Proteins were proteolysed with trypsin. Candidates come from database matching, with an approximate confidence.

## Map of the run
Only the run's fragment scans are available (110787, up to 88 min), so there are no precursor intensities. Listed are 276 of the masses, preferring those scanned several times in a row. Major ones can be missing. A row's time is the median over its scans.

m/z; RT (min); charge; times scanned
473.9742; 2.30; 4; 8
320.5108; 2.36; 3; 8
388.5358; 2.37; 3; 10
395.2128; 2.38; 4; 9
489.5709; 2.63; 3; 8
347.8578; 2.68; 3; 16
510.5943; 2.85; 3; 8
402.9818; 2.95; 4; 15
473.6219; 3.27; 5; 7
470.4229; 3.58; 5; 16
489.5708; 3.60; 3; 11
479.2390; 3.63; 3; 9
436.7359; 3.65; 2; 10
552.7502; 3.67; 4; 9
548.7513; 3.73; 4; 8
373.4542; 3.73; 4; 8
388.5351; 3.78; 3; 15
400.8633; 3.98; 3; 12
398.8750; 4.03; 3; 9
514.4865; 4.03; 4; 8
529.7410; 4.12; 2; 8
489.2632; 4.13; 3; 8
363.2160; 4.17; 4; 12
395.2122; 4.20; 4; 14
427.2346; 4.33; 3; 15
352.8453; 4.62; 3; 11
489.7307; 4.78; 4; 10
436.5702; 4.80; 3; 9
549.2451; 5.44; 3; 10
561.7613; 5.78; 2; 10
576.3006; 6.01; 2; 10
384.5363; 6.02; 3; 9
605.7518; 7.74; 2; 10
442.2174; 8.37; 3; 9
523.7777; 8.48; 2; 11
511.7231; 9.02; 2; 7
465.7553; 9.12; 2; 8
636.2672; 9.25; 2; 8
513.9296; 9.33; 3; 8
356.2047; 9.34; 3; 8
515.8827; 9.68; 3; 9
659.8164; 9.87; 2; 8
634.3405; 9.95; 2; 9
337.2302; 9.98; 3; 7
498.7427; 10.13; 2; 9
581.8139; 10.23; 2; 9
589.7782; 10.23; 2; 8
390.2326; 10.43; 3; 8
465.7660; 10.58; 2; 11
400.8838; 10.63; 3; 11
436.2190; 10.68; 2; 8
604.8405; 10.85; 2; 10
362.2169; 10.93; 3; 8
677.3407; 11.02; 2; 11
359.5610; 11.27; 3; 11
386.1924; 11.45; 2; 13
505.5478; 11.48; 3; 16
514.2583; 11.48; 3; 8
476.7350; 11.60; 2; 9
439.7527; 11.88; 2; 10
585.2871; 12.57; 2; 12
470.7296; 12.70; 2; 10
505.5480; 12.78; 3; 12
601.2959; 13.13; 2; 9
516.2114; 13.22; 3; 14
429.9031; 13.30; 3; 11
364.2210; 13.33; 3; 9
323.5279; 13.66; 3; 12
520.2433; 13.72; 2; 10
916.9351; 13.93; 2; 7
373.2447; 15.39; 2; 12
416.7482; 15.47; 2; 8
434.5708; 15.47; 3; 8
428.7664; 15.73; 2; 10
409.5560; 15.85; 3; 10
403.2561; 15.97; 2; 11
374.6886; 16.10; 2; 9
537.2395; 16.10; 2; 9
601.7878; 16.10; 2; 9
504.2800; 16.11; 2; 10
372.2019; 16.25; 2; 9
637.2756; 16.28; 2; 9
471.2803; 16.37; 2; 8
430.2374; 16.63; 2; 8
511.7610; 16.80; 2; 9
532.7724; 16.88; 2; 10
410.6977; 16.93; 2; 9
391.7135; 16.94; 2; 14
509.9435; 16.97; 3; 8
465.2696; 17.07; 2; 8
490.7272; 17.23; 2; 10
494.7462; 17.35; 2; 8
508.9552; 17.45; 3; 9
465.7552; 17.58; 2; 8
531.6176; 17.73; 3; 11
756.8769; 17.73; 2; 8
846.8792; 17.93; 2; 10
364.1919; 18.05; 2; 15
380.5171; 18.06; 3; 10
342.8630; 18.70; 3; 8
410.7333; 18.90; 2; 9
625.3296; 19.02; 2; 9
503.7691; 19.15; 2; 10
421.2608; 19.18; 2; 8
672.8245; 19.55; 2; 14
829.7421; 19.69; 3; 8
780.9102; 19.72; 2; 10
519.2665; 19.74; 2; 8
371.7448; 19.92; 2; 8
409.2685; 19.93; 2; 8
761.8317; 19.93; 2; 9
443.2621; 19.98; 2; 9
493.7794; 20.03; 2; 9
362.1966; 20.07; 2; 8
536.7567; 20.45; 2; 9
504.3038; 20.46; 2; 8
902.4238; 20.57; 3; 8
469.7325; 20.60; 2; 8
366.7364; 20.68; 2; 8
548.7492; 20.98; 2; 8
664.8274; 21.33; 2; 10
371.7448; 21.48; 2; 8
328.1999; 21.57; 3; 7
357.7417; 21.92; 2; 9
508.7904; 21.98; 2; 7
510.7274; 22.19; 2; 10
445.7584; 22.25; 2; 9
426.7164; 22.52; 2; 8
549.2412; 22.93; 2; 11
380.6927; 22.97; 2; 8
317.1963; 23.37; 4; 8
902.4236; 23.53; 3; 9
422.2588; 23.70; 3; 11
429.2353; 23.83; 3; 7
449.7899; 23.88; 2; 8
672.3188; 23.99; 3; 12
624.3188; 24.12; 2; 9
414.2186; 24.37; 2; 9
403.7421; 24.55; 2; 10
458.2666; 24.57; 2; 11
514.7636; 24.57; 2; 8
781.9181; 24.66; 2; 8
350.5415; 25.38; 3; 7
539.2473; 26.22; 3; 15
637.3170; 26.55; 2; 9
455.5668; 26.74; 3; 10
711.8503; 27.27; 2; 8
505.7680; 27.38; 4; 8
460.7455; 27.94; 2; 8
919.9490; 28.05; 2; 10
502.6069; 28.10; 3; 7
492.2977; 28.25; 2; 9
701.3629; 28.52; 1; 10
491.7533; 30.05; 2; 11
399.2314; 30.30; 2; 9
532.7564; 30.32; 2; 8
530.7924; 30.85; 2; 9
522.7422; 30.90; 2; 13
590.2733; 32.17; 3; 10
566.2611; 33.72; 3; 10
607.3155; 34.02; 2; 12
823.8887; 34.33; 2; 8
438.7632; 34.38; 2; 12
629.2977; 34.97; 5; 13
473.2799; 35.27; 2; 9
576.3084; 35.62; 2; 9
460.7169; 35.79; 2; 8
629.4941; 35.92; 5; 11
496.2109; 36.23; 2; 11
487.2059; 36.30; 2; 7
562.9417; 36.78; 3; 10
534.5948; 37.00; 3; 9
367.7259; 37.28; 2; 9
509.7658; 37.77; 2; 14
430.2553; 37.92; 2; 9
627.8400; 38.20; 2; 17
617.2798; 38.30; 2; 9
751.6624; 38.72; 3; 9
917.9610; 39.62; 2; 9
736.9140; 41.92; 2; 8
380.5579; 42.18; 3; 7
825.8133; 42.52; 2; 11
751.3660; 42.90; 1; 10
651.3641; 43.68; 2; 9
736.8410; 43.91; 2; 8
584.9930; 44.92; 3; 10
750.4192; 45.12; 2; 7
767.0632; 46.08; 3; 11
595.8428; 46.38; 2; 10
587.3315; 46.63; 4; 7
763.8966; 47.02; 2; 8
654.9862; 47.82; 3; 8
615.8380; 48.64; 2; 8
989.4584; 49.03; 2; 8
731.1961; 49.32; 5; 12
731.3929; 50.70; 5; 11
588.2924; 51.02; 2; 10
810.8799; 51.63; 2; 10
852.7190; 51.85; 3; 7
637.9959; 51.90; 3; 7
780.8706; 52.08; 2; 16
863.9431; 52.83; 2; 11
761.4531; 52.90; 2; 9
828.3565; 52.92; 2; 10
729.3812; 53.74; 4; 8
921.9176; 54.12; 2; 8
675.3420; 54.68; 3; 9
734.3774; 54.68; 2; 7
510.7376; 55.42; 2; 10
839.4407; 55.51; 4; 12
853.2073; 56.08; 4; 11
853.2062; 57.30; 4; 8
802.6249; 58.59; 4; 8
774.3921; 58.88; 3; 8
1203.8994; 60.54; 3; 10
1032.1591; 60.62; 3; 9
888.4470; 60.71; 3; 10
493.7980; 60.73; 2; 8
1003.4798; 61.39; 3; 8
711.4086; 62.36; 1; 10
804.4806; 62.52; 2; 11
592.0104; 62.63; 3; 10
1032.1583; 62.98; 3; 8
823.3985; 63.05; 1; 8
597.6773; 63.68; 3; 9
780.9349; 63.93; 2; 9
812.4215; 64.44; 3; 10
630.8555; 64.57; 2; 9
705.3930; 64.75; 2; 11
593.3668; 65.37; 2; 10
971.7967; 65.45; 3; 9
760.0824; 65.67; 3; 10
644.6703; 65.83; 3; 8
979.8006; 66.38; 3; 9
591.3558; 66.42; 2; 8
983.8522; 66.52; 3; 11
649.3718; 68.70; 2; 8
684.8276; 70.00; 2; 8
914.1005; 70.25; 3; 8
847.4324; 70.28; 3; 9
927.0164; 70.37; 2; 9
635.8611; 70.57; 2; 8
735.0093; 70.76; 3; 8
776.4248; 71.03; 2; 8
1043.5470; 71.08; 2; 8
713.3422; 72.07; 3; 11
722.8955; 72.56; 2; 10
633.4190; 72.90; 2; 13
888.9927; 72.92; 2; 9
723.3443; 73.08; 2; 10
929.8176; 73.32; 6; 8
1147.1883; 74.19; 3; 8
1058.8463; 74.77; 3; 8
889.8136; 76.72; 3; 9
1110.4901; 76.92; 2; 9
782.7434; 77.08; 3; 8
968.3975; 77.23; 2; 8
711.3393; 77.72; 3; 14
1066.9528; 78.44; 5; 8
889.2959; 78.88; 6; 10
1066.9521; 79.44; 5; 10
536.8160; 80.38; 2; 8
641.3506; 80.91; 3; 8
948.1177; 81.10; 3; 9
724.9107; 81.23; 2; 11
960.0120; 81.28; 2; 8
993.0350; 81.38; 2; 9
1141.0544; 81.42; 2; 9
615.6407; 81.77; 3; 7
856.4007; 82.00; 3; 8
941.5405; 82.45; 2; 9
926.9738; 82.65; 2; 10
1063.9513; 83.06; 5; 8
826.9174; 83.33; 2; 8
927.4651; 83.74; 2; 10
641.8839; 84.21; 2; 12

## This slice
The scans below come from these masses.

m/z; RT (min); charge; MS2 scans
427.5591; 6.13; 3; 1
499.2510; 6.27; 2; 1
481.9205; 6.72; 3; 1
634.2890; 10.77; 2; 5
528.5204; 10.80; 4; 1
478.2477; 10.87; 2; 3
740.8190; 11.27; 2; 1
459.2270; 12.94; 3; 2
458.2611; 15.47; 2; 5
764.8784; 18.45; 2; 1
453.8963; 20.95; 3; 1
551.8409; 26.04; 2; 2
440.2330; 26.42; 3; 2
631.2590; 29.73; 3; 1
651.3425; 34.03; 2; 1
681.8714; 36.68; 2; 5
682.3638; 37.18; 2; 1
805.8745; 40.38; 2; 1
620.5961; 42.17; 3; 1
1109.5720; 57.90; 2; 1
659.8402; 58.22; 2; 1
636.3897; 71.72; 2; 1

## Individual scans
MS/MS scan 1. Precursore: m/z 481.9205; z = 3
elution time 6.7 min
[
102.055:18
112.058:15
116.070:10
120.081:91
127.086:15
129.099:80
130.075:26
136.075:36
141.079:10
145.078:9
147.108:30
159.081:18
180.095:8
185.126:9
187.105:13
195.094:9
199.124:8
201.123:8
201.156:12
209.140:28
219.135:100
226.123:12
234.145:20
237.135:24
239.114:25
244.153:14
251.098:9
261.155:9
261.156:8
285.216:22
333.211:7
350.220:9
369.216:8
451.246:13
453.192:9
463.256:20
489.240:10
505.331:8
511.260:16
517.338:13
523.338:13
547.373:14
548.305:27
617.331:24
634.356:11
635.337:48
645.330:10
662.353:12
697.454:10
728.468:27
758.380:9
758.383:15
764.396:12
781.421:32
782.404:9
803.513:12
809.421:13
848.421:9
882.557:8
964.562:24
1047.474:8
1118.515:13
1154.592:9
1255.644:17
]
Best candidate: KKEEFFSGSAVSK (good, 90%)
Fragment ions:
[
102.055:18 imm. E
112.058:15 unknown
116.070:10 unknown
120.081:91 imm. F
127.086:15 unknown
129.099:80 unknown
130.075:26 unknown
136.075:36 unknown
141.079:10 unknown
145.078:9 unknown
147.108:30 unknown
159.081:18 unknown
180.095:8 unknown
185.126:9 unknown
187.105:13 unknown
195.094:9 unknown
199.124:8 unknown
201.123:8 unknown
201.156:12 unknown
209.140:28 unknown
219.135:100 unknown
226.123:12 unknown
234.145:20 y_2
237.135:24 unknown
239.114:25 unknown
244.153:14 unknown
251.098:9 unknown
261.155:9 unknown
261.156:8 unknown
285.216:22 unknown
333.211:7 y_3
350.220:9 unknown
369.216:8 b_3-NH3
451.246:13 unknown
453.192:9 unknown
463.256:20 unknown
489.240:10 unknown
505.331:8 unknown
511.260:16 unknown
517.338:13 unknown
523.338:13 unknown
547.373:14 unknown
548.305:27 y_6
617.331:24 y_7-H2O
634.356:11 a_5
635.337:48 y_7
645.330:10 b_5-NH3
662.353:12 b_5
697.454:10 unknown
728.468:27 unknown
758.380:9 unknown
758.383:15 unknown
764.396:12 y_8-H2O
781.421:32 a_6
782.404:9 y_8
803.513:12 unknown
809.421:13 b_6
848.421:9 unknown
882.557:8 unknown
964.562:24 unknown
1047.474:8 unknown
1118.515:13 unknown
1154.592:9 unknown
1255.644:17 unknown
]

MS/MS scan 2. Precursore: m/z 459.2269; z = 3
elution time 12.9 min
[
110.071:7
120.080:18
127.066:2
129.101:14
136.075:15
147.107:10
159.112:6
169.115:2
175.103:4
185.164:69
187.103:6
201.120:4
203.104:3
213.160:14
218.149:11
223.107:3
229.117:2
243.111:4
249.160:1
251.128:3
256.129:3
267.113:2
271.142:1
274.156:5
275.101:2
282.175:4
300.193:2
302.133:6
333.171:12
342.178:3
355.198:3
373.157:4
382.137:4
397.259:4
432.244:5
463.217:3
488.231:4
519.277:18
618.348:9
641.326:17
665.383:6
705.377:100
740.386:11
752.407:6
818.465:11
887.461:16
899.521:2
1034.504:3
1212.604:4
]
Best candidate: VGNAM[Oxidation]FVDEHLK (good, 90%)
Fragment ions:
[
110.071:7 imm. H
120.080:18 imm. F
127.066:2 unknown
129.101:14 a_2
136.075:15 unknown
147.107:10 unknown
159.112:6 unknown
169.115:2 unknown
175.103:4 unknown
185.164:69 unknown
187.103:6 unknown
201.120:4 unknown
203.104:3 unknown
213.160:14 unknown
218.149:11 unknown
223.107:3 unknown
229.117:2 unknown
243.111:4 unknown
249.160:1 unknown
251.128:3 unknown
256.129:3 unknown
267.113:2 unknown
271.142:1 b_3
274.156:5 unknown
275.101:2 unknown
282.175:4 unknown
300.193:2 unknown
302.133:6 unknown
333.171:12 unknown
342.178:3 b_4
355.198:3 unknown
373.157:4 unknown
382.137:4 unknown
397.259:4 y_3
432.244:5 unknown
463.217:3 unknown
488.231:4 unknown
519.277:18 unknown
618.348:9 unknown
641.326:17 y_5
665.383:6 unknown
705.377:100 unknown
740.386:11 y_6
752.407:6 unknown
818.465:11 unknown
887.461:16 y_7
899.521:2 unknown
1034.504:3 y_8
1212.604:4 y_11-CH4SO
]

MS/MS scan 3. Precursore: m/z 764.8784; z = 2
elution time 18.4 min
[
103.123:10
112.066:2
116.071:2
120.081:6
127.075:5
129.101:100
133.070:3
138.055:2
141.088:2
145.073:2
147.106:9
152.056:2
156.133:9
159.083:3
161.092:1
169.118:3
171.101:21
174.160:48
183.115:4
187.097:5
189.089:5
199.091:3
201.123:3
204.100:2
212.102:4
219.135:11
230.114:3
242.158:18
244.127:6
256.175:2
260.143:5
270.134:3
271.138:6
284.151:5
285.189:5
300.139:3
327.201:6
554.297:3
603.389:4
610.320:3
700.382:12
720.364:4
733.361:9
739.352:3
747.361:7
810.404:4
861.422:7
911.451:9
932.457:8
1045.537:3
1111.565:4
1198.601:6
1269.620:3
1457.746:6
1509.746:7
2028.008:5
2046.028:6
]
Best candidate: TSAASSITAETQFSK (good, 90%)
Fragment ions:
[
103.123:10 unknown
112.066:2 unknown
116.071:2 unknown
120.081:6 imm. F
127.075:5 unknown
129.101:100 y_1-H2O
133.070:3 unknown
138.055:2 unknown
141.088:2 unknown
145.073:2 unknown
147.106:9 unknown
152.056:2 unknown
156.133:9 unknown
159.083:3 unknown
161.092:1 a_2
169.118:3 unknown
171.101:21 unknown
174.160:48 unknown
183.115:4 unknown
187.097:5 unknown
189.089:5 b_2
199.091:3 unknown
201.123:3 unknown
204.100:2 unknown
212.102:4 unknown
219.135:11 unknown
230.114:3 unknown
242.158:18 unknown
244.127:6 unknown
256.175:2 unknown
260.143:5 unknown
270.134:3 unknown
271.138:6 unknown
284.151:5 unknown
285.189:5 unknown
300.139:3 unknown
327.201:6 unknown
554.297:3 unknown
603.389:4 unknown
610.320:3 y_5
700.382:12 unknown
720.364:4 unknown
733.361:9 unknown
739.352:3 y_6
747.361:7 unknown
810.404:4 y_7
861.422:7 unknown
911.451:9 y_8
932.457:8 unknown
1045.537:3 unknown
1111.565:4 y_10
1198.601:6 y_11
1269.620:3 y_12
1457.746:6 unknown
1509.746:7 unknown
2028.008:5 unknown
2046.028:6 unknown
]

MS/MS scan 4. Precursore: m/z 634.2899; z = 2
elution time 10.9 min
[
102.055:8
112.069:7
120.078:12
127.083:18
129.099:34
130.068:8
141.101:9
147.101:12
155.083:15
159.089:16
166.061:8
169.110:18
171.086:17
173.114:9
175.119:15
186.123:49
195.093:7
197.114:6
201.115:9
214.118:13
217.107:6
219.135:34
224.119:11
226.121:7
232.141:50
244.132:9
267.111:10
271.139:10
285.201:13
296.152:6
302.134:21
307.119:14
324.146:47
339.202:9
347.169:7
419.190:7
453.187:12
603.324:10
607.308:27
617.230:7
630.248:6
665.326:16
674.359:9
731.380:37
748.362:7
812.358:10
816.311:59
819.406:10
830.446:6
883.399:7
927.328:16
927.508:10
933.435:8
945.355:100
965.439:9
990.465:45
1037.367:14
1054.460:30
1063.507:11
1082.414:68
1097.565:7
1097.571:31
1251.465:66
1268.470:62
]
Best candidate: NVGNAM[Oxidation]FVDER (good, 90%)
Fragment ions:
[
102.055:8 imm. E
112.069:7 unknown
120.078:12 imm. F
127.083:18 unknown
129.099:34 unknown
130.068:8 unknown
141.101:9 unknown
147.101:12 unknown
155.083:15 unknown
159.089:16 unknown
166.061:8 unknown
169.110:18 unknown
171.086:17 unknown
173.114:9 unknown
175.119:15 y_1
186.123:49 a_2
195.093:7 unknown
197.114:6 unknown
201.115:9 unknown
214.118:13 b_2
217.107:6 unknown
219.135:34 unknown
224.119:11 unknown
226.121:7 unknown
232.141:50 unknown
244.132:9 unknown
267.111:10 unknown
271.139:10 b_3
285.201:13 unknown
296.152:6 unknown
302.134:21 unknown
307.119:14 unknown
324.146:47 unknown
339.202:9 unknown
347.169:7 unknown
419.190:7 y_3
453.187:12 unknown
603.324:10 unknown
607.308:27 unknown
617.230:7 unknown
630.248:6 unknown
665.326:16 y_5
674.359:9 unknown
731.380:37 unknown
748.362:7 y_6-CH4SO
812.358:10 y_6
816.311:59 unknown
819.406:10 unknown
830.446:6 unknown
883.399:7 y_7
927.328:16 unknown
927.508:10 unknown
933.435:8 unknown
945.355:100 unknown
965.439:9 unknown
990.465:45 y_9-CH4SO
1037.367:14 unknown
1054.460:30 y_9
1063.507:11 unknown
1082.414:68 unknown
1097.565:7 unknown
1097.571:31 unknown
1251.465:66 unknown
1268.470:62 unknown
]

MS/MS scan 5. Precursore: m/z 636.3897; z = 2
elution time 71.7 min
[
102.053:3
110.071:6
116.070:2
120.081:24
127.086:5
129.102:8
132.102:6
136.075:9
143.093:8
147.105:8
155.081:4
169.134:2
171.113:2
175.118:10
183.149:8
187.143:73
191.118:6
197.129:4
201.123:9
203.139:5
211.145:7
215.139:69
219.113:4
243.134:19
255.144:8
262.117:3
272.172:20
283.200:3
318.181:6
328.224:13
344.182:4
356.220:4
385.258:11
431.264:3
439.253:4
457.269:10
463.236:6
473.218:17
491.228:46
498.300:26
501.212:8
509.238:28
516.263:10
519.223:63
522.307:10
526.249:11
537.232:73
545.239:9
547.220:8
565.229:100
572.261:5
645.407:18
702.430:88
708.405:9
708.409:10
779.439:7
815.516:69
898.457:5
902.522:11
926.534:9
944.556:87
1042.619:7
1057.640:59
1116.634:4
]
Best candidate: TLIELGFIIPR (firm, 99%)
Fragment ions:
[
102.053:3 unknown
110.071:6 unknown
116.070:2 unknown
120.081:24 imm. F
127.086:5 unknown
129.102:8 unknown
132.102:6 unknown
136.075:9 unknown
143.093:8 unknown
147.105:8 unknown
155.081:4 unknown
169.134:2 unknown
171.113:2 int. LG
175.118:10 y_1
183.149:8 int. IP-CO
187.143:73 a_2
191.118:6 unknown
197.129:4 b_2-H2O
201.123:9 unknown
203.139:5 unknown
211.145:7 int. IP
215.139:69 b_2
219.113:4 unknown
243.134:19 int. IE
255.144:8 y_2-NH3
262.117:3 unknown
272.172:20 y_2
283.200:3 unknown
318.181:6 int. LGF
328.224:13 b_3
344.182:4 unknown
356.220:4 int. LIE
385.258:11 y_3
431.264:3 int. LGFI
439.253:4 b_4-H2O
457.269:10 b_4
463.236:6 unknown
473.218:17 unknown
491.228:46 unknown
498.300:26 unknown
501.212:8 unknown
509.238:28 unknown
516.263:10 unknown
519.223:63 unknown
522.307:10 unknown
526.249:11 unknown
537.232:73 unknown
545.239:9 unknown
547.220:8 unknown
565.229:100 unknown
572.261:5 unknown
645.407:18 y_5
702.430:88 y_6
708.405:9 unknown
708.409:10 unknown
779.439:7 unknown
815.516:69 y_7
898.457:5 unknown
902.522:11 unknown
926.534:9 y_8-H2O
944.556:87 y_8
1042.619:7 unknown
1057.640:59 y_9
1116.634:4 unknown
]

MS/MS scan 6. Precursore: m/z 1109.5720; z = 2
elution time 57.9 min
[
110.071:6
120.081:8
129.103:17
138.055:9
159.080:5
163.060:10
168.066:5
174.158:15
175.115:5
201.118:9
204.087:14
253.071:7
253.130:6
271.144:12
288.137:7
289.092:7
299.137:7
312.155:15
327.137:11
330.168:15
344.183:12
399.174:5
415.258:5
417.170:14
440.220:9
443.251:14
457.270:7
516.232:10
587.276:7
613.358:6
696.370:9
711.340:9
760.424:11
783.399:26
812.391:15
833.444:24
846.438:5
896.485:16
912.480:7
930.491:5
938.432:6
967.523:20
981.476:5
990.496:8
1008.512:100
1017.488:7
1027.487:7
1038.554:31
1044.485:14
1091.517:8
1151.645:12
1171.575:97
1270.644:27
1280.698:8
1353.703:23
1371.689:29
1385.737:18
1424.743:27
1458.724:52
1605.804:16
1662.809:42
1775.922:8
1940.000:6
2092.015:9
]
Best candidate: VTELLGFSTVYPVTGQTYSR (firm, 99%)
Fragment ions:
[
110.071:6 unknown
120.081:8 imm. F
129.103:17 unknown
138.055:9 unknown
159.080:5 unknown
163.060:10 unknown
168.066:5 unknown
174.158:15 unknown
175.115:5 unknown
201.118:9 unknown
204.087:14 unknown
253.071:7 unknown
253.130:6 unknown
271.144:12 unknown
288.137:7 unknown
289.092:7 unknown
299.137:7 unknown
312.155:15 b_3-H2O
327.137:11 unknown
330.168:15 b_3
344.183:12 int. TEL
399.174:5 unknown
415.258:5 a_4
417.170:14 unknown
440.220:9 unknown
443.251:14 b_4
457.270:7 unknown
516.232:10 unknown
587.276:7 unknown
613.358:6 b_6
696.370:9 unknown
711.340:9 y_6
760.424:11 b_7
783.399:26 unknown
812.391:15 y_7
833.444:24 unknown
846.438:5 unknown
896.485:16 unknown
912.480:7 unknown
930.491:5 b_9-H2O
938.432:6 unknown
967.523:20 unknown
981.476:5 unknown
990.496:8 y_9-H2O
1008.512:100 y_9
1017.488:7 unknown
1027.487:7 unknown
1038.554:31 unknown
1044.485:14 unknown
1091.517:8 unknown
1151.645:12 unknown
1171.575:97 y_10
1270.644:27 y_11
1280.698:8 unknown
1353.703:23 unknown
1371.689:29 y_12
1385.737:18 unknown
1424.743:27 unknown
1458.724:52 y_13
1605.804:16 y_14
1662.809:42 y_15
1775.922:8 unknown
1940.000:6 unknown
2092.015:9 unknown
]

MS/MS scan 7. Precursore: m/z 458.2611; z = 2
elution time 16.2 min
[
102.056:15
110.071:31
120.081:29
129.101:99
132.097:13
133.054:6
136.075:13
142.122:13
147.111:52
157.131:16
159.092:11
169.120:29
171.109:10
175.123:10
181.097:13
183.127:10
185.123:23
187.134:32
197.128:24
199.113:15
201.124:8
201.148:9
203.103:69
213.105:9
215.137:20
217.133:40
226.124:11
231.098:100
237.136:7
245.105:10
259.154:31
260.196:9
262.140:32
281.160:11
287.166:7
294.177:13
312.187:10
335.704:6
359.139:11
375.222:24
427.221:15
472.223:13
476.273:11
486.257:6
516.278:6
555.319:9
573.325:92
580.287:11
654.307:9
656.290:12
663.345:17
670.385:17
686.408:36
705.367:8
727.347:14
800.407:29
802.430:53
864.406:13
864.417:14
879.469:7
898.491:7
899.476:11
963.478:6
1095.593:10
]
Best candidate: LTQPTIDK (firm, 99%)
Fragment ions:
[
102.056:15 unknown
110.071:31 unknown
120.081:29 unknown
129.101:99 y_1-H2O
132.097:13 unknown
133.054:6 unknown
136.075:13 unknown
142.122:13 unknown
147.111:52 y_1
157.131:16 unknown
159.092:11 unknown
169.120:29 unknown
171.109:10 unknown
175.123:10 unknown
181.097:13 unknown
183.127:10 unknown
185.123:23 unknown
187.134:32 unknown
197.128:24 b_2-H2O
199.113:15 unknown
201.124:8 unknown
201.148:9 unknown
203.103:69 unknown
213.105:9 unknown
215.137:20 b_2
217.133:40 unknown
226.124:11 unknown
231.098:100 unknown
237.136:7 unknown
245.105:10 unknown
259.154:31 unknown
260.196:9 unknown
262.140:32 y_2
281.160:11 unknown
287.166:7 y_5(2+)
294.177:13 unknown
312.187:10 unknown
335.704:6 unknown
359.139:11 unknown
375.222:24 y_3
427.221:15 int. PTID
472.223:13 unknown
476.273:11 y_4
486.257:6 unknown
516.278:6 unknown
555.319:9 y_5-H2O
573.325:92 y_5
580.287:11 unknown
654.307:9 unknown
656.290:12 unknown
663.345:17 unknown
670.385:17 unknown
686.408:36 unknown
705.367:8 unknown
727.347:14 unknown
800.407:29 unknown
802.430:53 y_7
864.406:13 unknown
864.417:14 unknown
879.469:7 unknown
898.491:7 unknown
899.476:11 unknown
963.478:6 unknown
1095.593:10 unknown
]

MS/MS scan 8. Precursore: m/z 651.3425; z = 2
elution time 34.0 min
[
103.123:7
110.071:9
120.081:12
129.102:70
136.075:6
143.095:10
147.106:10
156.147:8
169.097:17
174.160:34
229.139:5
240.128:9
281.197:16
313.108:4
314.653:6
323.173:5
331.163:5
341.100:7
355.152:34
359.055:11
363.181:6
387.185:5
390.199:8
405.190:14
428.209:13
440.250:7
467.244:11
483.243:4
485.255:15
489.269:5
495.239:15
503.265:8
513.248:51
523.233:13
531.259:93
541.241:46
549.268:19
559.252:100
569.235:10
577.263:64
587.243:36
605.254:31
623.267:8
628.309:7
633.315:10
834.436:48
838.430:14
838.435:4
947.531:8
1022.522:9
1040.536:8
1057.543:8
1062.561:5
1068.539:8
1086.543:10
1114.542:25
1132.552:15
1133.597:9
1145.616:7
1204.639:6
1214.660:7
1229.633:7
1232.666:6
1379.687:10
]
Best candidate: PAADIPTFVGEGK (good, 90%)
Fragment ions:
[
103.123:7 unknown
110.071:9 unknown
120.081:12 imm. F
129.102:70 y_1-H2O
136.075:6 unknown
143.095:10 unknown
147.106:10 unknown
156.147:8 unknown
169.097:17 b_2
174.160:34 unknown
229.139:5 unknown
240.128:9 unknown
281.197:16 unknown
313.108:4 unknown
314.653:6 unknown
323.173:5 unknown
331.163:5 unknown
341.100:7 unknown
355.152:34 unknown
359.055:11 unknown
363.181:6 unknown
387.185:5 unknown
390.199:8 y_4
405.190:14 unknown
428.209:13 unknown
440.250:7 unknown
467.244:11 unknown
483.243:4 unknown
485.255:15 unknown
489.269:5 y_5
495.239:15 unknown
503.265:8 unknown
513.248:51 unknown
523.233:13 unknown
531.259:93 unknown
541.241:46 unknown
549.268:19 unknown
559.252:100 unknown
569.235:10 unknown
577.263:64 unknown
587.243:36 unknown
605.254:31 unknown
623.267:8 unknown
628.309:7 unknown
633.315:10 unknown
834.436:48 y_8
838.430:14 unknown
838.435:4 unknown
947.531:8 y_9
1022.522:9 unknown
1040.536:8 unknown
1057.543:8 unknown
1062.561:5 y_10
1068.539:8 unknown
1086.543:10 unknown
1114.542:25 unknown
1132.552:15 unknown
1133.597:9 y_11
1145.616:7 unknown
1204.639:6 y_12
1214.660:7 unknown
1229.633:7 unknown
1232.666:6 unknown
1379.687:10 unknown
]

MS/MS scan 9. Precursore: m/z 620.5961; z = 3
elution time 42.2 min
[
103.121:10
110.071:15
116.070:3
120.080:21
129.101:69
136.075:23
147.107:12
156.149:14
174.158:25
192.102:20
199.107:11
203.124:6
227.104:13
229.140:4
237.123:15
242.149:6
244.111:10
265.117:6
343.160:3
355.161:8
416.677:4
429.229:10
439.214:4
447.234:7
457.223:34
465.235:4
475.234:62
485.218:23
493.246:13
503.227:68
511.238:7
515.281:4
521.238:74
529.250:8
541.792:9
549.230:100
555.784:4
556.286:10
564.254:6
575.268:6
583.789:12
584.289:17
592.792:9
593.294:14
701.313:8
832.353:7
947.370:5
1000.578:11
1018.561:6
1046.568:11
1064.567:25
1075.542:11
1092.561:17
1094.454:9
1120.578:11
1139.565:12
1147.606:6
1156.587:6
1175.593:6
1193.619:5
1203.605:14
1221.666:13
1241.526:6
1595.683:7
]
Best candidate: YTPEQFFDMHDMGNK (good, 90%)
Fragment ions:
[
103.121:10 unknown
110.071:15 imm. H
116.070:3 unknown
120.080:21 imm. F
129.101:69 unknown
136.075:23 imm. Y
147.107:12 unknown
156.149:14 unknown
174.158:25 unknown
192.102:20 unknown
199.107:11 unknown
203.124:6 unknown
227.104:13 unknown
229.140:4 unknown
237.123:15 a_2
242.149:6 unknown
244.111:10 unknown
265.117:6 b_2
343.160:3 unknown
355.161:8 unknown
416.677:4 y_7(2+)
429.229:10 unknown
439.214:4 unknown
447.234:7 unknown
457.223:34 unknown
465.235:4 unknown
475.234:62 unknown
485.218:23 unknown
493.246:13 unknown
503.227:68 unknown
511.238:7 unknown
515.281:4 unknown
521.238:74 unknown
529.250:8 unknown
541.792:9 unknown
549.230:100 unknown
555.784:4 unknown
556.286:10 unknown
564.254:6 y_5
575.268:6 unknown
583.789:12 unknown
584.289:17 unknown
592.792:9 unknown
593.294:14 unknown
701.313:8 y_6
832.353:7 y_7
947.370:5 unknown
1000.578:11 unknown
1018.561:6 unknown
1046.568:11 unknown
1064.567:25 unknown
1075.542:11 unknown
1092.561:17 unknown
1094.454:9 y_9
1120.578:11 unknown
1139.565:12 unknown
1147.606:6 unknown
1156.587:6 unknown
1175.593:6 unknown
1193.619:5 unknown
1203.605:14 unknown
1221.666:13 unknown
1241.526:6 y_10
1595.683:7 y_13
]

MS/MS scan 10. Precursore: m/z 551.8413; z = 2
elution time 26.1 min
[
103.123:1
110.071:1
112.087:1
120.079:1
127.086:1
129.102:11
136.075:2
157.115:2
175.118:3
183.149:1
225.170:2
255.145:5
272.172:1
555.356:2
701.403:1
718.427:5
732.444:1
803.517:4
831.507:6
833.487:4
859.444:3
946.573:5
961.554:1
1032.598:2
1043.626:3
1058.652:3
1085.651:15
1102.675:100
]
Best candidate: RITALYLPR (firm, 99%)
Fragment ions:
[
103.123:1 unknown
110.071:1 unknown
112.087:1 imm. R-NH3
120.079:1 unknown
127.086:1 unknown
129.102:11 unknown
136.075:2 imm. Y
157.115:2 unknown
175.118:3 y_1
183.149:1 unknown
225.170:2 unknown
255.145:5 y_2-NH3
272.172:1 y_2
555.356:2 b_5
701.403:1 b_6-NH3
718.427:5 b_6
732.444:1 y_6
803.517:4 a_7
831.507:6 b_7
833.487:4 y_7
859.444:3 unknown
946.573:5 y_8
961.554:1 unknown
1032.598:2 unknown
1043.626:3 unknown
1058.652:3 unknown
1085.651:15 unknown
1102.675:100 p
]

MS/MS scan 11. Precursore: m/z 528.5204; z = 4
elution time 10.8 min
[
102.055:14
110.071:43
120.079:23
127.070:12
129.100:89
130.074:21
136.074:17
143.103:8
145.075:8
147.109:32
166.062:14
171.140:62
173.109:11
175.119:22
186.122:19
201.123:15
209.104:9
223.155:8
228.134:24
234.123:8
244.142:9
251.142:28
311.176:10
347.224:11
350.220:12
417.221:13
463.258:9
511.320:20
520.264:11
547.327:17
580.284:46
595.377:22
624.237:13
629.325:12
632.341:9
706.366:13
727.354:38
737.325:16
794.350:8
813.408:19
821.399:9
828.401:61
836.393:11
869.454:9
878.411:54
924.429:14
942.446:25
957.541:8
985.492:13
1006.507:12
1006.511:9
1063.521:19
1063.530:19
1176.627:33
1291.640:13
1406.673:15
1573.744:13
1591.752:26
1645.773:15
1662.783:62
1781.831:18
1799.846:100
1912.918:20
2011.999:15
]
Best candidate: VVIHAGQDDLGKGDTEESLK (firm, 99%)
Fragment ions:
[
102.055:14 imm. E
110.071:43 imm. H
120.079:23 unknown
127.070:12 unknown
129.100:89 unknown
130.074:21 unknown
136.074:17 unknown
143.103:8 unknown
145.075:8 unknown
147.109:32 unknown
166.062:14 unknown
171.140:62 unknown
173.109:11 unknown
175.119:22 unknown
186.122:19 unknown
201.123:15 unknown
209.104:9 unknown
223.155:8 unknown
228.134:24 unknown
234.123:8 unknown
244.142:9 unknown
251.142:28 unknown
311.176:10 unknown
347.224:11 unknown
350.220:12 int. VIH
417.221:13 unknown
463.258:9 unknown
511.320:20 unknown
520.264:11 unknown
547.327:17 unknown
580.284:46 unknown
595.377:22 unknown
624.237:13 unknown
629.325:12 unknown
632.341:9 unknown
706.366:13 y_6
727.354:38 unknown
737.325:16 unknown
794.350:8 unknown
813.408:19 unknown
821.399:9 y_7
828.401:61 unknown
836.393:11 unknown
869.454:9 unknown
878.411:54 y_8
924.429:14 unknown
942.446:25 unknown
957.541:8 unknown
985.492:13 unknown
1006.507:12 y_9
1006.511:9 unknown
1063.521:19 unknown
1063.530:19 y_10
1176.627:33 y_11
1291.640:13 y_12
1406.673:15 y_13
1573.744:13 y_15-H2O
1591.752:26 y_15
1645.773:15 y_16-NH3
1662.783:62 y_16
1781.831:18 y_17-H2O
1799.846:100 y_17
1912.918:20 y_18
2011.999:15 y_19
]

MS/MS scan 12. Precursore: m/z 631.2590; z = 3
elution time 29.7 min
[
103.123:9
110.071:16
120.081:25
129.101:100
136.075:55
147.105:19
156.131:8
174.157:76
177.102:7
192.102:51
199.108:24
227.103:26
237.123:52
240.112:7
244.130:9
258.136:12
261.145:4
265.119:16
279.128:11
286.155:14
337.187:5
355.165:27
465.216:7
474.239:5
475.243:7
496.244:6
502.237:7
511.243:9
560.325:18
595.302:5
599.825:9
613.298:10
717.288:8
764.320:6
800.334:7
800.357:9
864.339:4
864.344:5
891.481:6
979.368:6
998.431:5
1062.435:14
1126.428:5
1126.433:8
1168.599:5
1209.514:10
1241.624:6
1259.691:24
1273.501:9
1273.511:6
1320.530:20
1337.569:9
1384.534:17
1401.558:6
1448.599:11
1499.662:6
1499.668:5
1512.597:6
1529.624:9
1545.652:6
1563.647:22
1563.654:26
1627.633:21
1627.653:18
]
Against scan 9, the neutral mass is about 31.99 Da heavier. The peaks in common include that scan's b_2. Moved by the same mass: that scan's y_7 to 864.339, y_9 to 1126.428, y_10 to 1273.501, y_13 to 1627.653.
Best candidate: YTPEQFFDM[Oxidation]HDM[Oxidation]GNK (firm, 99%)
Fragment ions:
[
103.123:9 unknown
110.071:16 imm. H
120.081:25 imm. F
129.101:100 y_1-H2O
136.075:55 imm. Y
147.105:19 unknown
156.131:8 unknown
174.157:76 unknown
177.102:7 unknown
192.102:51 unknown
199.108:24 unknown
227.103:26 unknown
237.123:52 a_2
240.112:7 unknown
244.130:9 y_2-NH3
258.136:12 unknown
261.145:4 unknown
265.119:16 b_2
279.128:11 unknown
286.155:14 unknown
337.187:5 unknown
355.165:27 int. PEQ
465.216:7 y_4
474.239:5 unknown
475.243:7 unknown
496.244:6 unknown
502.237:7 unknown
511.243:9 unknown
560.325:18 unknown
595.302:5 unknown
599.825:9 unknown
613.298:10 unknown
717.288:8 y_6
764.320:6 unknown
800.334:7 y_7-CH4SO
800.357:9 unknown
864.339:4 y_7
864.344:5 unknown
891.481:6 unknown
979.368:6 y_8
998.431:5 unknown
1062.435:14 y_9-CH4SO
1126.428:5 y_9
1126.433:8 unknown
1168.599:5 unknown
1209.514:10 unknown
1241.624:6 unknown
1259.691:24 unknown
1273.501:9 y_10
1273.511:6 unknown
1320.530:20 unknown
1337.569:9 y_11-CH4SO
1384.534:17 y_11-NH3
1401.558:6 y_11
1448.599:11 unknown
1499.662:6 unknown
1499.668:5 unknown
1512.597:6 y_12-H2O
1529.624:9 unknown
1545.652:6 unknown
1563.647:22 unknown
1563.654:26 y_13-CH4SO
1627.633:21 unknown
1627.653:18 y_13
]

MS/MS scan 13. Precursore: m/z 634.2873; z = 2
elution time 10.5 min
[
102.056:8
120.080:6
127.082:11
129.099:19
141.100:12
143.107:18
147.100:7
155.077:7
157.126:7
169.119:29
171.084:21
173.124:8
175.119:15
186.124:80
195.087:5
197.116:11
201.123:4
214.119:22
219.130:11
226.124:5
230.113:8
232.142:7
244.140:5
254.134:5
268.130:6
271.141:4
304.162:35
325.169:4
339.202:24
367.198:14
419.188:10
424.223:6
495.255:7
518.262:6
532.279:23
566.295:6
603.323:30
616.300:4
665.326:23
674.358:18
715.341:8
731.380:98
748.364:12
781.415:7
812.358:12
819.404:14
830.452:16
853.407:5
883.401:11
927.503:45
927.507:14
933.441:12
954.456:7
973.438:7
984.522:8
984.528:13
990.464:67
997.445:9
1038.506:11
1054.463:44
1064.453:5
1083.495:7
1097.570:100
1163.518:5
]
The same precursor as scan 4 and at about the same time. Shared peaks include scan 4's b_2, b_3, y_1, y_3, y_5, y_6, y_7 and y_9.
Best candidate: NVGNAM[Oxidation]FVDER (firm, 99%)
Fragment ions:
[
102.056:8 imm. E
120.080:6 imm. F
127.082:11 unknown
129.099:19 unknown
141.100:12 unknown
143.107:18 unknown
147.100:7 unknown
155.077:7 unknown
157.126:7 unknown
169.119:29 unknown
171.084:21 unknown
173.124:8 unknown
175.119:15 y_1
186.124:80 a_2
195.087:5 unknown
197.116:11 unknown
201.123:4 unknown
214.119:22 b_2
219.130:11 unknown
226.124:5 unknown
230.113:8 unknown
232.142:7 unknown
244.140:5 unknown
254.134:5 unknown
268.130:6 unknown
271.141:4 b_3
304.162:35 y_2
325.169:4 unknown
339.202:24 unknown
367.198:14 unknown
419.188:10 y_3
424.223:6 unknown
495.255:7 unknown
518.262:6 y_4
532.279:23 unknown
566.295:6 unknown
603.323:30 unknown
616.300:4 unknown
665.326:23 y_5
674.358:18 unknown
715.341:8 unknown
731.380:98 unknown
748.364:12 y_6-CH4SO
781.415:7 unknown
812.358:12 y_6
819.404:14 y_7-CH4SO
830.452:16 unknown
853.407:5 unknown
883.401:11 y_7
927.503:45 unknown
927.507:14 unknown
933.441:12 y_8-CH4SO
954.456:7 unknown
973.438:7 unknown
984.522:8 unknown
984.528:13 unknown
990.464:67 y_9-CH4SO
997.445:9 y_8
1038.506:11 unknown
1054.463:44 y_9
1064.453:5 unknown
1083.495:7 unknown
1097.570:100 unknown
1163.518:5 unknown
]

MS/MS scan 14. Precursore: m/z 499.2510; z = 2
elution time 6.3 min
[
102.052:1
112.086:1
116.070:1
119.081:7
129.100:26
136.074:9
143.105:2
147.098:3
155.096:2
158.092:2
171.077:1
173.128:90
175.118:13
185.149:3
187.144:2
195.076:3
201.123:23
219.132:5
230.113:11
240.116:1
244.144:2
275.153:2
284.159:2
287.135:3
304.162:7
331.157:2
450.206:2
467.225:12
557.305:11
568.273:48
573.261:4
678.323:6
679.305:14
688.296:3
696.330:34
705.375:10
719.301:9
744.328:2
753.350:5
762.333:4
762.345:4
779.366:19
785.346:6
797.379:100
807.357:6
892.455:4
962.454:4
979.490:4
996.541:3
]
Best candidate: SLTQTYER (firm, 99%)
Fragment ions:
[
102.052:1 unknown
112.086:1 imm. R-NH3
116.070:1 unknown
119.081:7 unknown
129.100:26 unknown
136.074:9 imm. Y
143.105:2 unknown
147.098:3 unknown
155.096:2 unknown
158.092:2 y_1-NH3
171.077:1 unknown
173.128:90 a_2
175.118:13 y_1
185.149:3 unknown
187.144:2 unknown
195.076:3 unknown
201.123:23 b_2
219.132:5 unknown
230.113:11 int. TQ
240.116:1 unknown
244.144:2 unknown
275.153:2 unknown
284.159:2 b_3-H2O
287.135:3 y_2-NH3
304.162:7 y_2
331.157:2 unknown
450.206:2 unknown
467.225:12 y_3
557.305:11 unknown
568.273:48 y_4
573.261:4 unknown
678.323:6 y_5-H2O
679.305:14 y_5-NH3
688.296:3 unknown
696.330:34 y_5
705.375:10 unknown
719.301:9 unknown
744.328:2 unknown
753.350:5 unknown
762.333:4 unknown
762.345:4 unknown
779.366:19 y_6-H2O
785.346:6 unknown
797.379:100 y_6
807.357:6 unknown
892.455:4 y_7-H2O
962.454:4 unknown
979.490:4 unknown
996.541:3 unknown
]

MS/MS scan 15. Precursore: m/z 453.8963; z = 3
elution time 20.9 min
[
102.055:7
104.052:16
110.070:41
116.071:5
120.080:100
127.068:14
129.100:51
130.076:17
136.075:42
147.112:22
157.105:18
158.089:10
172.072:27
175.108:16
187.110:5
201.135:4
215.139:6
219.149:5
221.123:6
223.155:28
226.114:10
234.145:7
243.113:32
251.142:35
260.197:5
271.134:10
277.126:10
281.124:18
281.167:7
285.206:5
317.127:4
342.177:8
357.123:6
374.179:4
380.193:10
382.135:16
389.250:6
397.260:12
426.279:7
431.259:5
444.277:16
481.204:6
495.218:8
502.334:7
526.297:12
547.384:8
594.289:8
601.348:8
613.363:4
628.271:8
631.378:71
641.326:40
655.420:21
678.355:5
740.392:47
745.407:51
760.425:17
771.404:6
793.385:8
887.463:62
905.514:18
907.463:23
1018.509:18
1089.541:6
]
Against scan 2, this peptide measures about 15.99 Da lighter. Shared peaks include scan 2's b_4, y_3, y_5, y_6 and y_7. Shifted by that mass: scan 2's y_8 to 1018.509.
Best candidate: VGNAMFVDEHLK (firm, 99%)
Fragment ions:
[
102.055:7 imm. E
104.052:16 imm. M
110.070:41 imm. H
116.071:5 unknown
120.080:100 imm. F
127.068:14 unknown
129.100:51 a_2
130.076:17 unknown
136.075:42 unknown
147.112:22 y_1
157.105:18 unknown
158.089:10 unknown
172.072:27 unknown
175.108:16 unknown
187.110:5 unknown
201.135:4 unknown
215.139:6 unknown
219.149:5 unknown
221.123:6 unknown
223.155:28 unknown
226.114:10 unknown
234.145:7 unknown
243.113:32 unknown
251.142:35 unknown
260.197:5 y_2
271.134:10 unknown
277.126:10 unknown
281.124:18 unknown
281.167:7 unknown
285.206:5 unknown
317.127:4 int. NAM
342.177:8 b_4
357.123:6 unknown
374.179:4 unknown
380.193:10 int. EHL
382.135:16 int. DEH
389.250:6 unknown
397.260:12 y_3
426.279:7 unknown
431.259:5 unknown
444.277:16 unknown
481.204:6 int. VDEH
495.218:8 int. DEHL
502.334:7 unknown
526.297:12 y_4
547.384:8 unknown
594.289:8 unknown
601.348:8 unknown
613.363:4 unknown
628.271:8 unknown
631.378:71 unknown
641.326:40 y_5
655.420:21 unknown
678.355:5 unknown
740.392:47 y_6
745.407:51 unknown
760.425:17 unknown
771.404:6 unknown
793.385:8 unknown
887.463:62 y_7
905.514:18 unknown
907.463:23 unknown
1018.509:18 y_8
1089.541:6 y_9
]

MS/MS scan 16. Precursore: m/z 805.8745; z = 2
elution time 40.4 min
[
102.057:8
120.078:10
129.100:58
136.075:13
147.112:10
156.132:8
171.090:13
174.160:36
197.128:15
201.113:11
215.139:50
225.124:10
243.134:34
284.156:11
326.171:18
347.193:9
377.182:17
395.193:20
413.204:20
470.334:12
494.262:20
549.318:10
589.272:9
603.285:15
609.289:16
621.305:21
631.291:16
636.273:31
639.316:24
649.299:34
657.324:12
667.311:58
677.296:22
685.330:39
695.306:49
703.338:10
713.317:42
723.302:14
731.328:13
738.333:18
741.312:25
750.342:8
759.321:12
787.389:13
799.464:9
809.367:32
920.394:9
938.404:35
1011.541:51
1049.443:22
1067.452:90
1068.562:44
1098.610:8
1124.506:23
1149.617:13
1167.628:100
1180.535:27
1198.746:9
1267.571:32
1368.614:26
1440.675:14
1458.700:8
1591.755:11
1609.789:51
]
Best candidate: ELTSIEEAEDFAEK (firm, 99%)
Fragment ions:
[
102.057:8 a_1
120.078:10 imm. F
129.100:58 unknown
136.075:13 unknown
147.112:10 y_1
156.132:8 unknown
171.090:13 unknown
174.160:36 unknown
197.128:15 unknown
201.113:11 unknown
215.139:50 a_2
225.124:10 b_2-H2O
243.134:34 b_2
284.156:11 unknown
326.171:18 b_3-H2O
347.193:9 y_3
377.182:17 unknown
395.193:20 unknown
413.204:20 b_4-H2O
470.334:12 unknown
494.262:20 y_4
549.318:10 unknown
589.272:9 unknown
603.285:15 unknown
609.289:16 y_5
621.305:21 unknown
631.291:16 unknown
636.273:31 unknown
639.316:24 unknown
649.299:34 unknown
657.324:12 unknown
667.311:58 unknown
677.296:22 unknown
685.330:39 unknown
695.306:49 unknown
703.338:10 unknown
713.317:42 unknown
723.302:14 unknown
731.328:13 unknown
738.333:18 y_6
741.312:25 unknown
750.342:8 unknown
759.321:12 unknown
787.389:13 unknown
799.464:9 unknown
809.367:32 y_7
920.394:9 y_8-H2O
938.404:35 y_8
1011.541:51 unknown
1049.443:22 y_9-H2O
1067.452:90 y_9
1068.562:44 unknown
1098.610:8 unknown
1124.506:23 unknown
1149.617:13 unknown
1167.628:100 unknown
1180.535:27 y_10
1198.746:9 unknown
1267.571:32 y_11
1368.614:26 y_12
1440.675:14 unknown
1458.700:8 unknown
1591.755:11 unknown
1609.789:51 unknown
]

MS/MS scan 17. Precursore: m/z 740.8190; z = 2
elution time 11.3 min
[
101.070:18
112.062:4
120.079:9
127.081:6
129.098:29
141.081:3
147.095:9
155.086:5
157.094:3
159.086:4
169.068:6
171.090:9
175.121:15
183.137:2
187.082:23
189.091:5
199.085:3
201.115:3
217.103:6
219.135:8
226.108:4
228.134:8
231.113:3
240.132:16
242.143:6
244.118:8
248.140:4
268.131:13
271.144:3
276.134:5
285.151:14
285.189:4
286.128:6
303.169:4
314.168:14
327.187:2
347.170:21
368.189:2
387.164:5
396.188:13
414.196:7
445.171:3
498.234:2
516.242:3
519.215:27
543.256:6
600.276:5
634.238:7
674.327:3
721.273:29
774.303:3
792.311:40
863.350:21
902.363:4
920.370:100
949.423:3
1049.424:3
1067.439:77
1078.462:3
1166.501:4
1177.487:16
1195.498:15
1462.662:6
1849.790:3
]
Best candidate: EGVQFGAASDGDGDR (firm, 99%)
Fragment ions:
[
101.070:18 imm. Q
112.062:4 unknown
120.079:9 imm. F
127.081:6 unknown
129.098:29 unknown
141.081:3 unknown
147.095:9 unknown
155.086:5 unknown
157.094:3 unknown
159.086:4 unknown
169.068:6 unknown
171.090:9 unknown
175.121:15 y_1
183.137:2 unknown
187.082:23 unknown
189.091:5 unknown
199.085:3 unknown
201.115:3 unknown
217.103:6 unknown
219.135:8 unknown
226.108:4 unknown
228.134:8 int. VQ
231.113:3 unknown
240.132:16 unknown
242.143:6 unknown
244.118:8 unknown
248.140:4 int. QF-CO
268.131:13 b_3-H2O
271.144:3 unknown
276.134:5 int. QF
285.151:14 unknown
285.189:4 unknown
286.128:6 unknown
303.169:4 unknown
314.168:14 unknown
327.187:2 unknown
347.170:21 y_3
368.189:2 unknown
387.164:5 unknown
396.188:13 b_4-H2O
414.196:7 b_4
445.171:3 y_4-NH3
498.234:2 unknown
516.242:3 unknown
519.215:27 y_5
543.256:6 b_5-H2O
600.276:5 b_6-H2O
634.238:7 y_6
674.327:3 unknown
721.273:29 y_7
774.303:3 y_8-H2O
792.311:40 y_8
863.350:21 y_9
902.363:4 y_10-H2O
920.370:100 y_10
949.423:3 unknown
1049.424:3 y_11-H2O
1067.439:77 y_11
1078.462:3 unknown
1166.501:4 unknown
1177.487:16 y_12-H2O
1195.498:15 y_12
1462.662:6 unknown
1849.790:3 unknown
]

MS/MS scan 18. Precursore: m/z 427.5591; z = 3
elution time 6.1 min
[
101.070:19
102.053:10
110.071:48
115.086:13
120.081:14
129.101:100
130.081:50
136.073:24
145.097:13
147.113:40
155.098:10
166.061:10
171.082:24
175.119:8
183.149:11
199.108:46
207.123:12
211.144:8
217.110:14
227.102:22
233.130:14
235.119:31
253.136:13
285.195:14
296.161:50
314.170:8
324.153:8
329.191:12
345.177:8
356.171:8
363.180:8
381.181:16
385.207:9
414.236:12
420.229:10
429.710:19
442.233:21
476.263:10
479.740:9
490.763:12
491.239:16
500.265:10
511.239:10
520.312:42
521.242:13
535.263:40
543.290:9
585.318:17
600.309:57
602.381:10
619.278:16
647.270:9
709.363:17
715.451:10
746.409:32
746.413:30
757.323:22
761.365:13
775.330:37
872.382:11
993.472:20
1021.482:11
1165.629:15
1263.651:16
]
Best candidate: N[Deamidated]GKPHPEPYLK (firm, 98%)
Fragment ions:
[
101.070:19 unknown
102.053:10 unknown
110.071:48 imm. H
115.086:13 unknown
120.081:14 unknown
129.101:100 y_1-H2O
130.081:50 unknown
136.073:24 imm. Y
145.097:13 unknown
147.113:40 y_1
155.098:10 unknown
166.061:10 unknown
171.082:24 unknown
175.119:8 unknown
183.149:11 unknown
199.108:46 unknown
207.123:12 unknown
211.144:8 unknown
217.110:14 unknown
227.102:22 unknown
233.130:14 unknown
235.119:31 unknown
253.136:13 unknown
285.195:14 unknown
296.161:50 unknown
314.170:8 unknown
324.153:8 int. PEP
329.191:12 unknown
345.177:8 unknown
356.171:8 unknown
363.180:8 unknown
381.181:16 b_7(2+)
385.207:9 unknown
414.236:12 unknown
420.229:10 unknown
429.710:19 b_8(2+)
442.233:21 y_7(2+)
476.263:10 unknown
479.740:9 unknown
490.763:12 y_8(2+)
491.239:16 unknown
500.265:10 unknown
511.239:10 b_9(2+)
520.312:42 y_4
521.242:13 unknown
535.263:40 b_5
543.290:9 unknown
585.318:17 unknown
600.309:57 unknown
602.381:10 unknown
619.278:16 unknown
647.270:9 unknown
709.363:17 unknown
715.451:10 unknown
746.409:32 y_6
746.413:30 unknown
757.323:22 unknown
761.365:13 b_7
775.330:37 unknown
872.382:11 unknown
993.472:20 a_9
1021.482:11 b_9
1165.629:15 y_10
1263.651:16 unknown
]

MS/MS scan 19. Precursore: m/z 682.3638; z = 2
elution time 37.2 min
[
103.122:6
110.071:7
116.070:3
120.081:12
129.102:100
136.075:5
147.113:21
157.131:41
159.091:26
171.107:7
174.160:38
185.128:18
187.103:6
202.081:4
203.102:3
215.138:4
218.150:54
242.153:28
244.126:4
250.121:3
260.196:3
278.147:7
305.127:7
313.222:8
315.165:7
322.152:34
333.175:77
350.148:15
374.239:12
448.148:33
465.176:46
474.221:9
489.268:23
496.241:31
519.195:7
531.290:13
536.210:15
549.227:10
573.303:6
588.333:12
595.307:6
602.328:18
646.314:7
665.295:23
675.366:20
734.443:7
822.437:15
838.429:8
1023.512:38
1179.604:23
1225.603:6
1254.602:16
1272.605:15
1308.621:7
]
Best candidate: AIGVSNFSVN[Deamidated]NIK (good, 95%)
Fragment ions:
[
103.122:6 unknown
110.071:7 unknown
116.070:3 unknown
120.081:12 imm. F
129.102:100 y_1-H2O
136.075:5 unknown
147.113:21 y_1
157.131:41 a_2
159.091:26 unknown
171.107:7 unknown
174.160:38 unknown
185.128:18 b_2
187.103:6 unknown
202.081:4 unknown
203.102:3 unknown
215.138:4 unknown
218.150:54 unknown
242.153:28 b_3
244.126:4 unknown
250.121:3 unknown
260.196:3 y_2
278.147:7 unknown
305.127:7 unknown
313.222:8 unknown
315.165:7 unknown
322.152:34 unknown
333.175:77 unknown
350.148:15 unknown
374.239:12 y_3
448.148:33 unknown
465.176:46 unknown
474.221:9 unknown
489.268:23 y_4
496.241:31 unknown
519.195:7 unknown
531.290:13 unknown
536.210:15 unknown
549.227:10 unknown
573.303:6 unknown
588.333:12 y_5
595.307:6 unknown
602.328:18 unknown
646.314:7 unknown
665.295:23 unknown
675.366:20 y_6
734.443:7 unknown
822.437:15 y_7
838.429:8 unknown
1023.512:38 y_9
1179.604:23 y_11
1225.603:6 unknown
1254.602:16 unknown
1272.605:15 unknown
1308.621:7 unknown
]

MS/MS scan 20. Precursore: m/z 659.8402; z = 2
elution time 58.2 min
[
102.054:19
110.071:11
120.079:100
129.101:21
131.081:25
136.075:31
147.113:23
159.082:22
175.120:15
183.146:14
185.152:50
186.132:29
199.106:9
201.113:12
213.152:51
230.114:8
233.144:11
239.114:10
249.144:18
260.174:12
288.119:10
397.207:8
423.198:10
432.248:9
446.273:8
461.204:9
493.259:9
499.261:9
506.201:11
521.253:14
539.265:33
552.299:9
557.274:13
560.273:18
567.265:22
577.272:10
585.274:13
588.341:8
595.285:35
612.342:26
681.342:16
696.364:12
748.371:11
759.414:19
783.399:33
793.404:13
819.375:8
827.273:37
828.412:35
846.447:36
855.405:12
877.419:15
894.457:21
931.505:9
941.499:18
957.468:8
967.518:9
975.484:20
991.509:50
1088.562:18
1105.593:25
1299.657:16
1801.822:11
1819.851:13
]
Best candidate: QTFLFEEYLK at M+1 (firm, 99%)
Fragment ions:
[
102.054:19 imm. E
110.071:11 unknown
120.079:100 imm. F
129.101:21 y_1-H2O
131.081:25 unknown
136.075:31 imm. Y
147.113:23 y_1
159.082:22 unknown
175.120:15 unknown
183.146:14 unknown
185.152:50 unknown
186.132:29 unknown
199.106:9 unknown
201.113:12 unknown
213.152:51 unknown
230.114:8 b_2
233.144:11 unknown
239.114:10 unknown
249.144:18 unknown
260.174:12 unknown
288.119:10 unknown
397.207:8 unknown
423.198:10 unknown
432.248:9 unknown
446.273:8 unknown
461.204:9 unknown
493.259:9 unknown
499.261:9 unknown
506.201:11 unknown
521.253:14 unknown
539.265:33 unknown
552.299:9 y_4
557.274:13 unknown
560.273:18 unknown
567.265:22 unknown
577.272:10 unknown
585.274:13 unknown
588.341:8 unknown
595.285:35 unknown
612.342:26 unknown
681.342:16 y_5
696.364:12 unknown
748.371:11 b_6-H2O
759.414:19 unknown
783.399:33 unknown
793.404:13 unknown
819.375:8 unknown
827.273:37 unknown
828.412:35 y_6
846.447:36 unknown
855.405:12 unknown
877.419:15 b_7-H2O
894.457:21 unknown
931.505:9 unknown
941.499:18 y_7
957.468:8 unknown
967.518:9 unknown
975.484:20 unknown
991.509:50 unknown
1088.562:18 y_8
1105.593:25 unknown
1299.657:16 unknown
1801.822:11 unknown
1819.851:13 unknown
]

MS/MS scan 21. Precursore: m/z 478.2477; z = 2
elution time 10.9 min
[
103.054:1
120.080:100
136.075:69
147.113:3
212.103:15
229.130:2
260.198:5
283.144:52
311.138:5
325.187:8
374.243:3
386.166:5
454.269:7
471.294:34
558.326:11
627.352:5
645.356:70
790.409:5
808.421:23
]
Best candidate: FYSSPNLK (firm, 99%)
Fragment ions:
[
103.054:1 unknown
120.080:100 imm. F
136.075:69 imm. Y
147.113:3 y_1
212.103:15 int. PN
229.130:2 unknown
260.198:5 y_2
283.144:52 a_2
311.138:5 b_2
325.187:8 int. PNL
374.243:3 y_3
386.166:5 int. SSPN
454.269:7 y_4-NH3
471.294:34 y_4
558.326:11 y_5
627.352:5 y_6-H2O
645.356:70 y_6
790.409:5 y_7-H2O
808.421:23 y_7
]

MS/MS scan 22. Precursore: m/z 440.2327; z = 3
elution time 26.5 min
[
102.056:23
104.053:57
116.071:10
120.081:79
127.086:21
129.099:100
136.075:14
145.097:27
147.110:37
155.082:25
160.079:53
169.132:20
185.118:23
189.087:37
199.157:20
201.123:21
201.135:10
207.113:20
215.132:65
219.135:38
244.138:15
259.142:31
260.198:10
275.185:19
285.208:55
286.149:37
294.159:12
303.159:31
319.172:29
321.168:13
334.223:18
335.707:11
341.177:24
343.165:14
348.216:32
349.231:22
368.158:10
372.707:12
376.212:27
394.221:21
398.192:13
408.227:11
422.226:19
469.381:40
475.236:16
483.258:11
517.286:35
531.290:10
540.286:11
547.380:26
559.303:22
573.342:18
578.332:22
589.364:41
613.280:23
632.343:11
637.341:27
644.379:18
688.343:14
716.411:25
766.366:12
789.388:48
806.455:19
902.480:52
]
Best candidate: none found

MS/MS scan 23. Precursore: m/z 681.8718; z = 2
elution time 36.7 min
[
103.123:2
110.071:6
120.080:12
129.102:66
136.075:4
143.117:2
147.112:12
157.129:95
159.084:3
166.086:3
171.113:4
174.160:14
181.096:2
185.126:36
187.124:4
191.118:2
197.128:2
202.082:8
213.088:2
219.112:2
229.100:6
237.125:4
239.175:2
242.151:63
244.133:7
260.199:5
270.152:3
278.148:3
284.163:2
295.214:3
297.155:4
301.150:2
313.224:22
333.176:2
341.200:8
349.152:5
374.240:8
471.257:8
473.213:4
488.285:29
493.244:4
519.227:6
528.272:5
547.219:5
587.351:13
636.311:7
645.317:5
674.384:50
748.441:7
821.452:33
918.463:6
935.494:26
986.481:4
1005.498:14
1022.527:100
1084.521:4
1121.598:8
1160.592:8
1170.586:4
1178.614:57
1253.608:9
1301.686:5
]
Compared with scan 19, the neutral mass is about 0.98 Da lighter. The peaks in common include scan 19's b_2, b_3, y_1, y_2 and y_3. Moved by the same mass: scan 19's y_4 to 488.285, y_5 to 587.351, y_6 to 674.384, y_7 to 821.452, y_9 to 1022.527.
Best candidate: AIGVSNFSVNNIK (firm, 99%)
Fragment ions:
[
103.123:2 unknown
110.071:6 unknown
120.080:12 imm. F
129.102:66 y_1-H2O
136.075:4 unknown
143.117:2 int. IG-CO
147.112:12 y_1
157.129:95 unknown
159.084:3 unknown
166.086:3 unknown
171.113:4 int. IG
174.160:14 unknown
181.096:2 unknown
185.126:36 b_2
187.124:4 unknown
191.118:2 unknown
197.128:2 unknown
202.082:8 int. SN
213.088:2 unknown
219.112:2 unknown
229.100:6 unknown
237.125:4 unknown
239.175:2 unknown
242.151:63 b_3
244.133:7 unknown
260.199:5 y_2
270.152:3 unknown
278.148:3 unknown
284.163:2 unknown
295.214:3 unknown
297.155:4 unknown
301.150:2 int. VSN
313.224:22 unknown
333.176:2 unknown
341.200:8 unknown
349.152:5 int. SNF
374.240:8 y_3
471.257:8 y_4-NH3
473.213:4 unknown
488.285:29 y_4
493.244:4 unknown
519.227:6 unknown
528.272:5 unknown
547.219:5 unknown
587.351:13 y_5
636.311:7 unknown
645.317:5 unknown
674.384:50 y_6
748.441:7 unknown
821.452:33 y_7
918.463:6 y_8-NH3
935.494:26 y_8
986.481:4 unknown
1005.498:14 y_9-NH3
1022.527:100 y_9
1084.521:4 unknown
1121.598:8 y_10
1160.592:8 y_11-H2O
1170.586:4 unknown
1178.614:57 y_11
1253.608:9 unknown
1301.686:5 unknown
]

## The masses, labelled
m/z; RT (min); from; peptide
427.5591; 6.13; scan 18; N[Deamidated]GKPHPEPYLK
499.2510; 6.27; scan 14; SLTQTYER
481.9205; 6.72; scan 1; KKEEFFSGSAVSK
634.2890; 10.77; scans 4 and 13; NVGNAM[Oxidation]FVDER
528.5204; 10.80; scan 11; VVIHAGQDDLGKGDTEESLK
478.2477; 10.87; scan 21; FYSSPNLK
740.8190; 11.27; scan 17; EGVQFGAASDGDGDR
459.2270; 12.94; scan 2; VGNAM[Oxidation]FVDEHLK
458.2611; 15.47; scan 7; LTQPTIDK
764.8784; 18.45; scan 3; TSAASSITAETQFSK
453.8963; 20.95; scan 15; VGNAMFVDEHLK
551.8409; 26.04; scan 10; RITALYLPR
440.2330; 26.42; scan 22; unknown
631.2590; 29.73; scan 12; YTPEQFFDM[Oxidation]HDM[Oxidation]GNK
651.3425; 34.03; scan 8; PAADIPTFVGEGK
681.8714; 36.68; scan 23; AIGVSNFSVNNIK
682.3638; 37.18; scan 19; AIGVSNFSVN[Deamidated]NIK
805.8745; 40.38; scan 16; ELTSIEEAEDFAEK
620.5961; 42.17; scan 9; YTPEQFFDMHDMGNK
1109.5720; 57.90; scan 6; VTELLGFSTVYPVTGQTYSR
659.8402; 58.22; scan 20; QTFLFEEYLK at M+1
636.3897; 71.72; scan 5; TLIELGFIIPR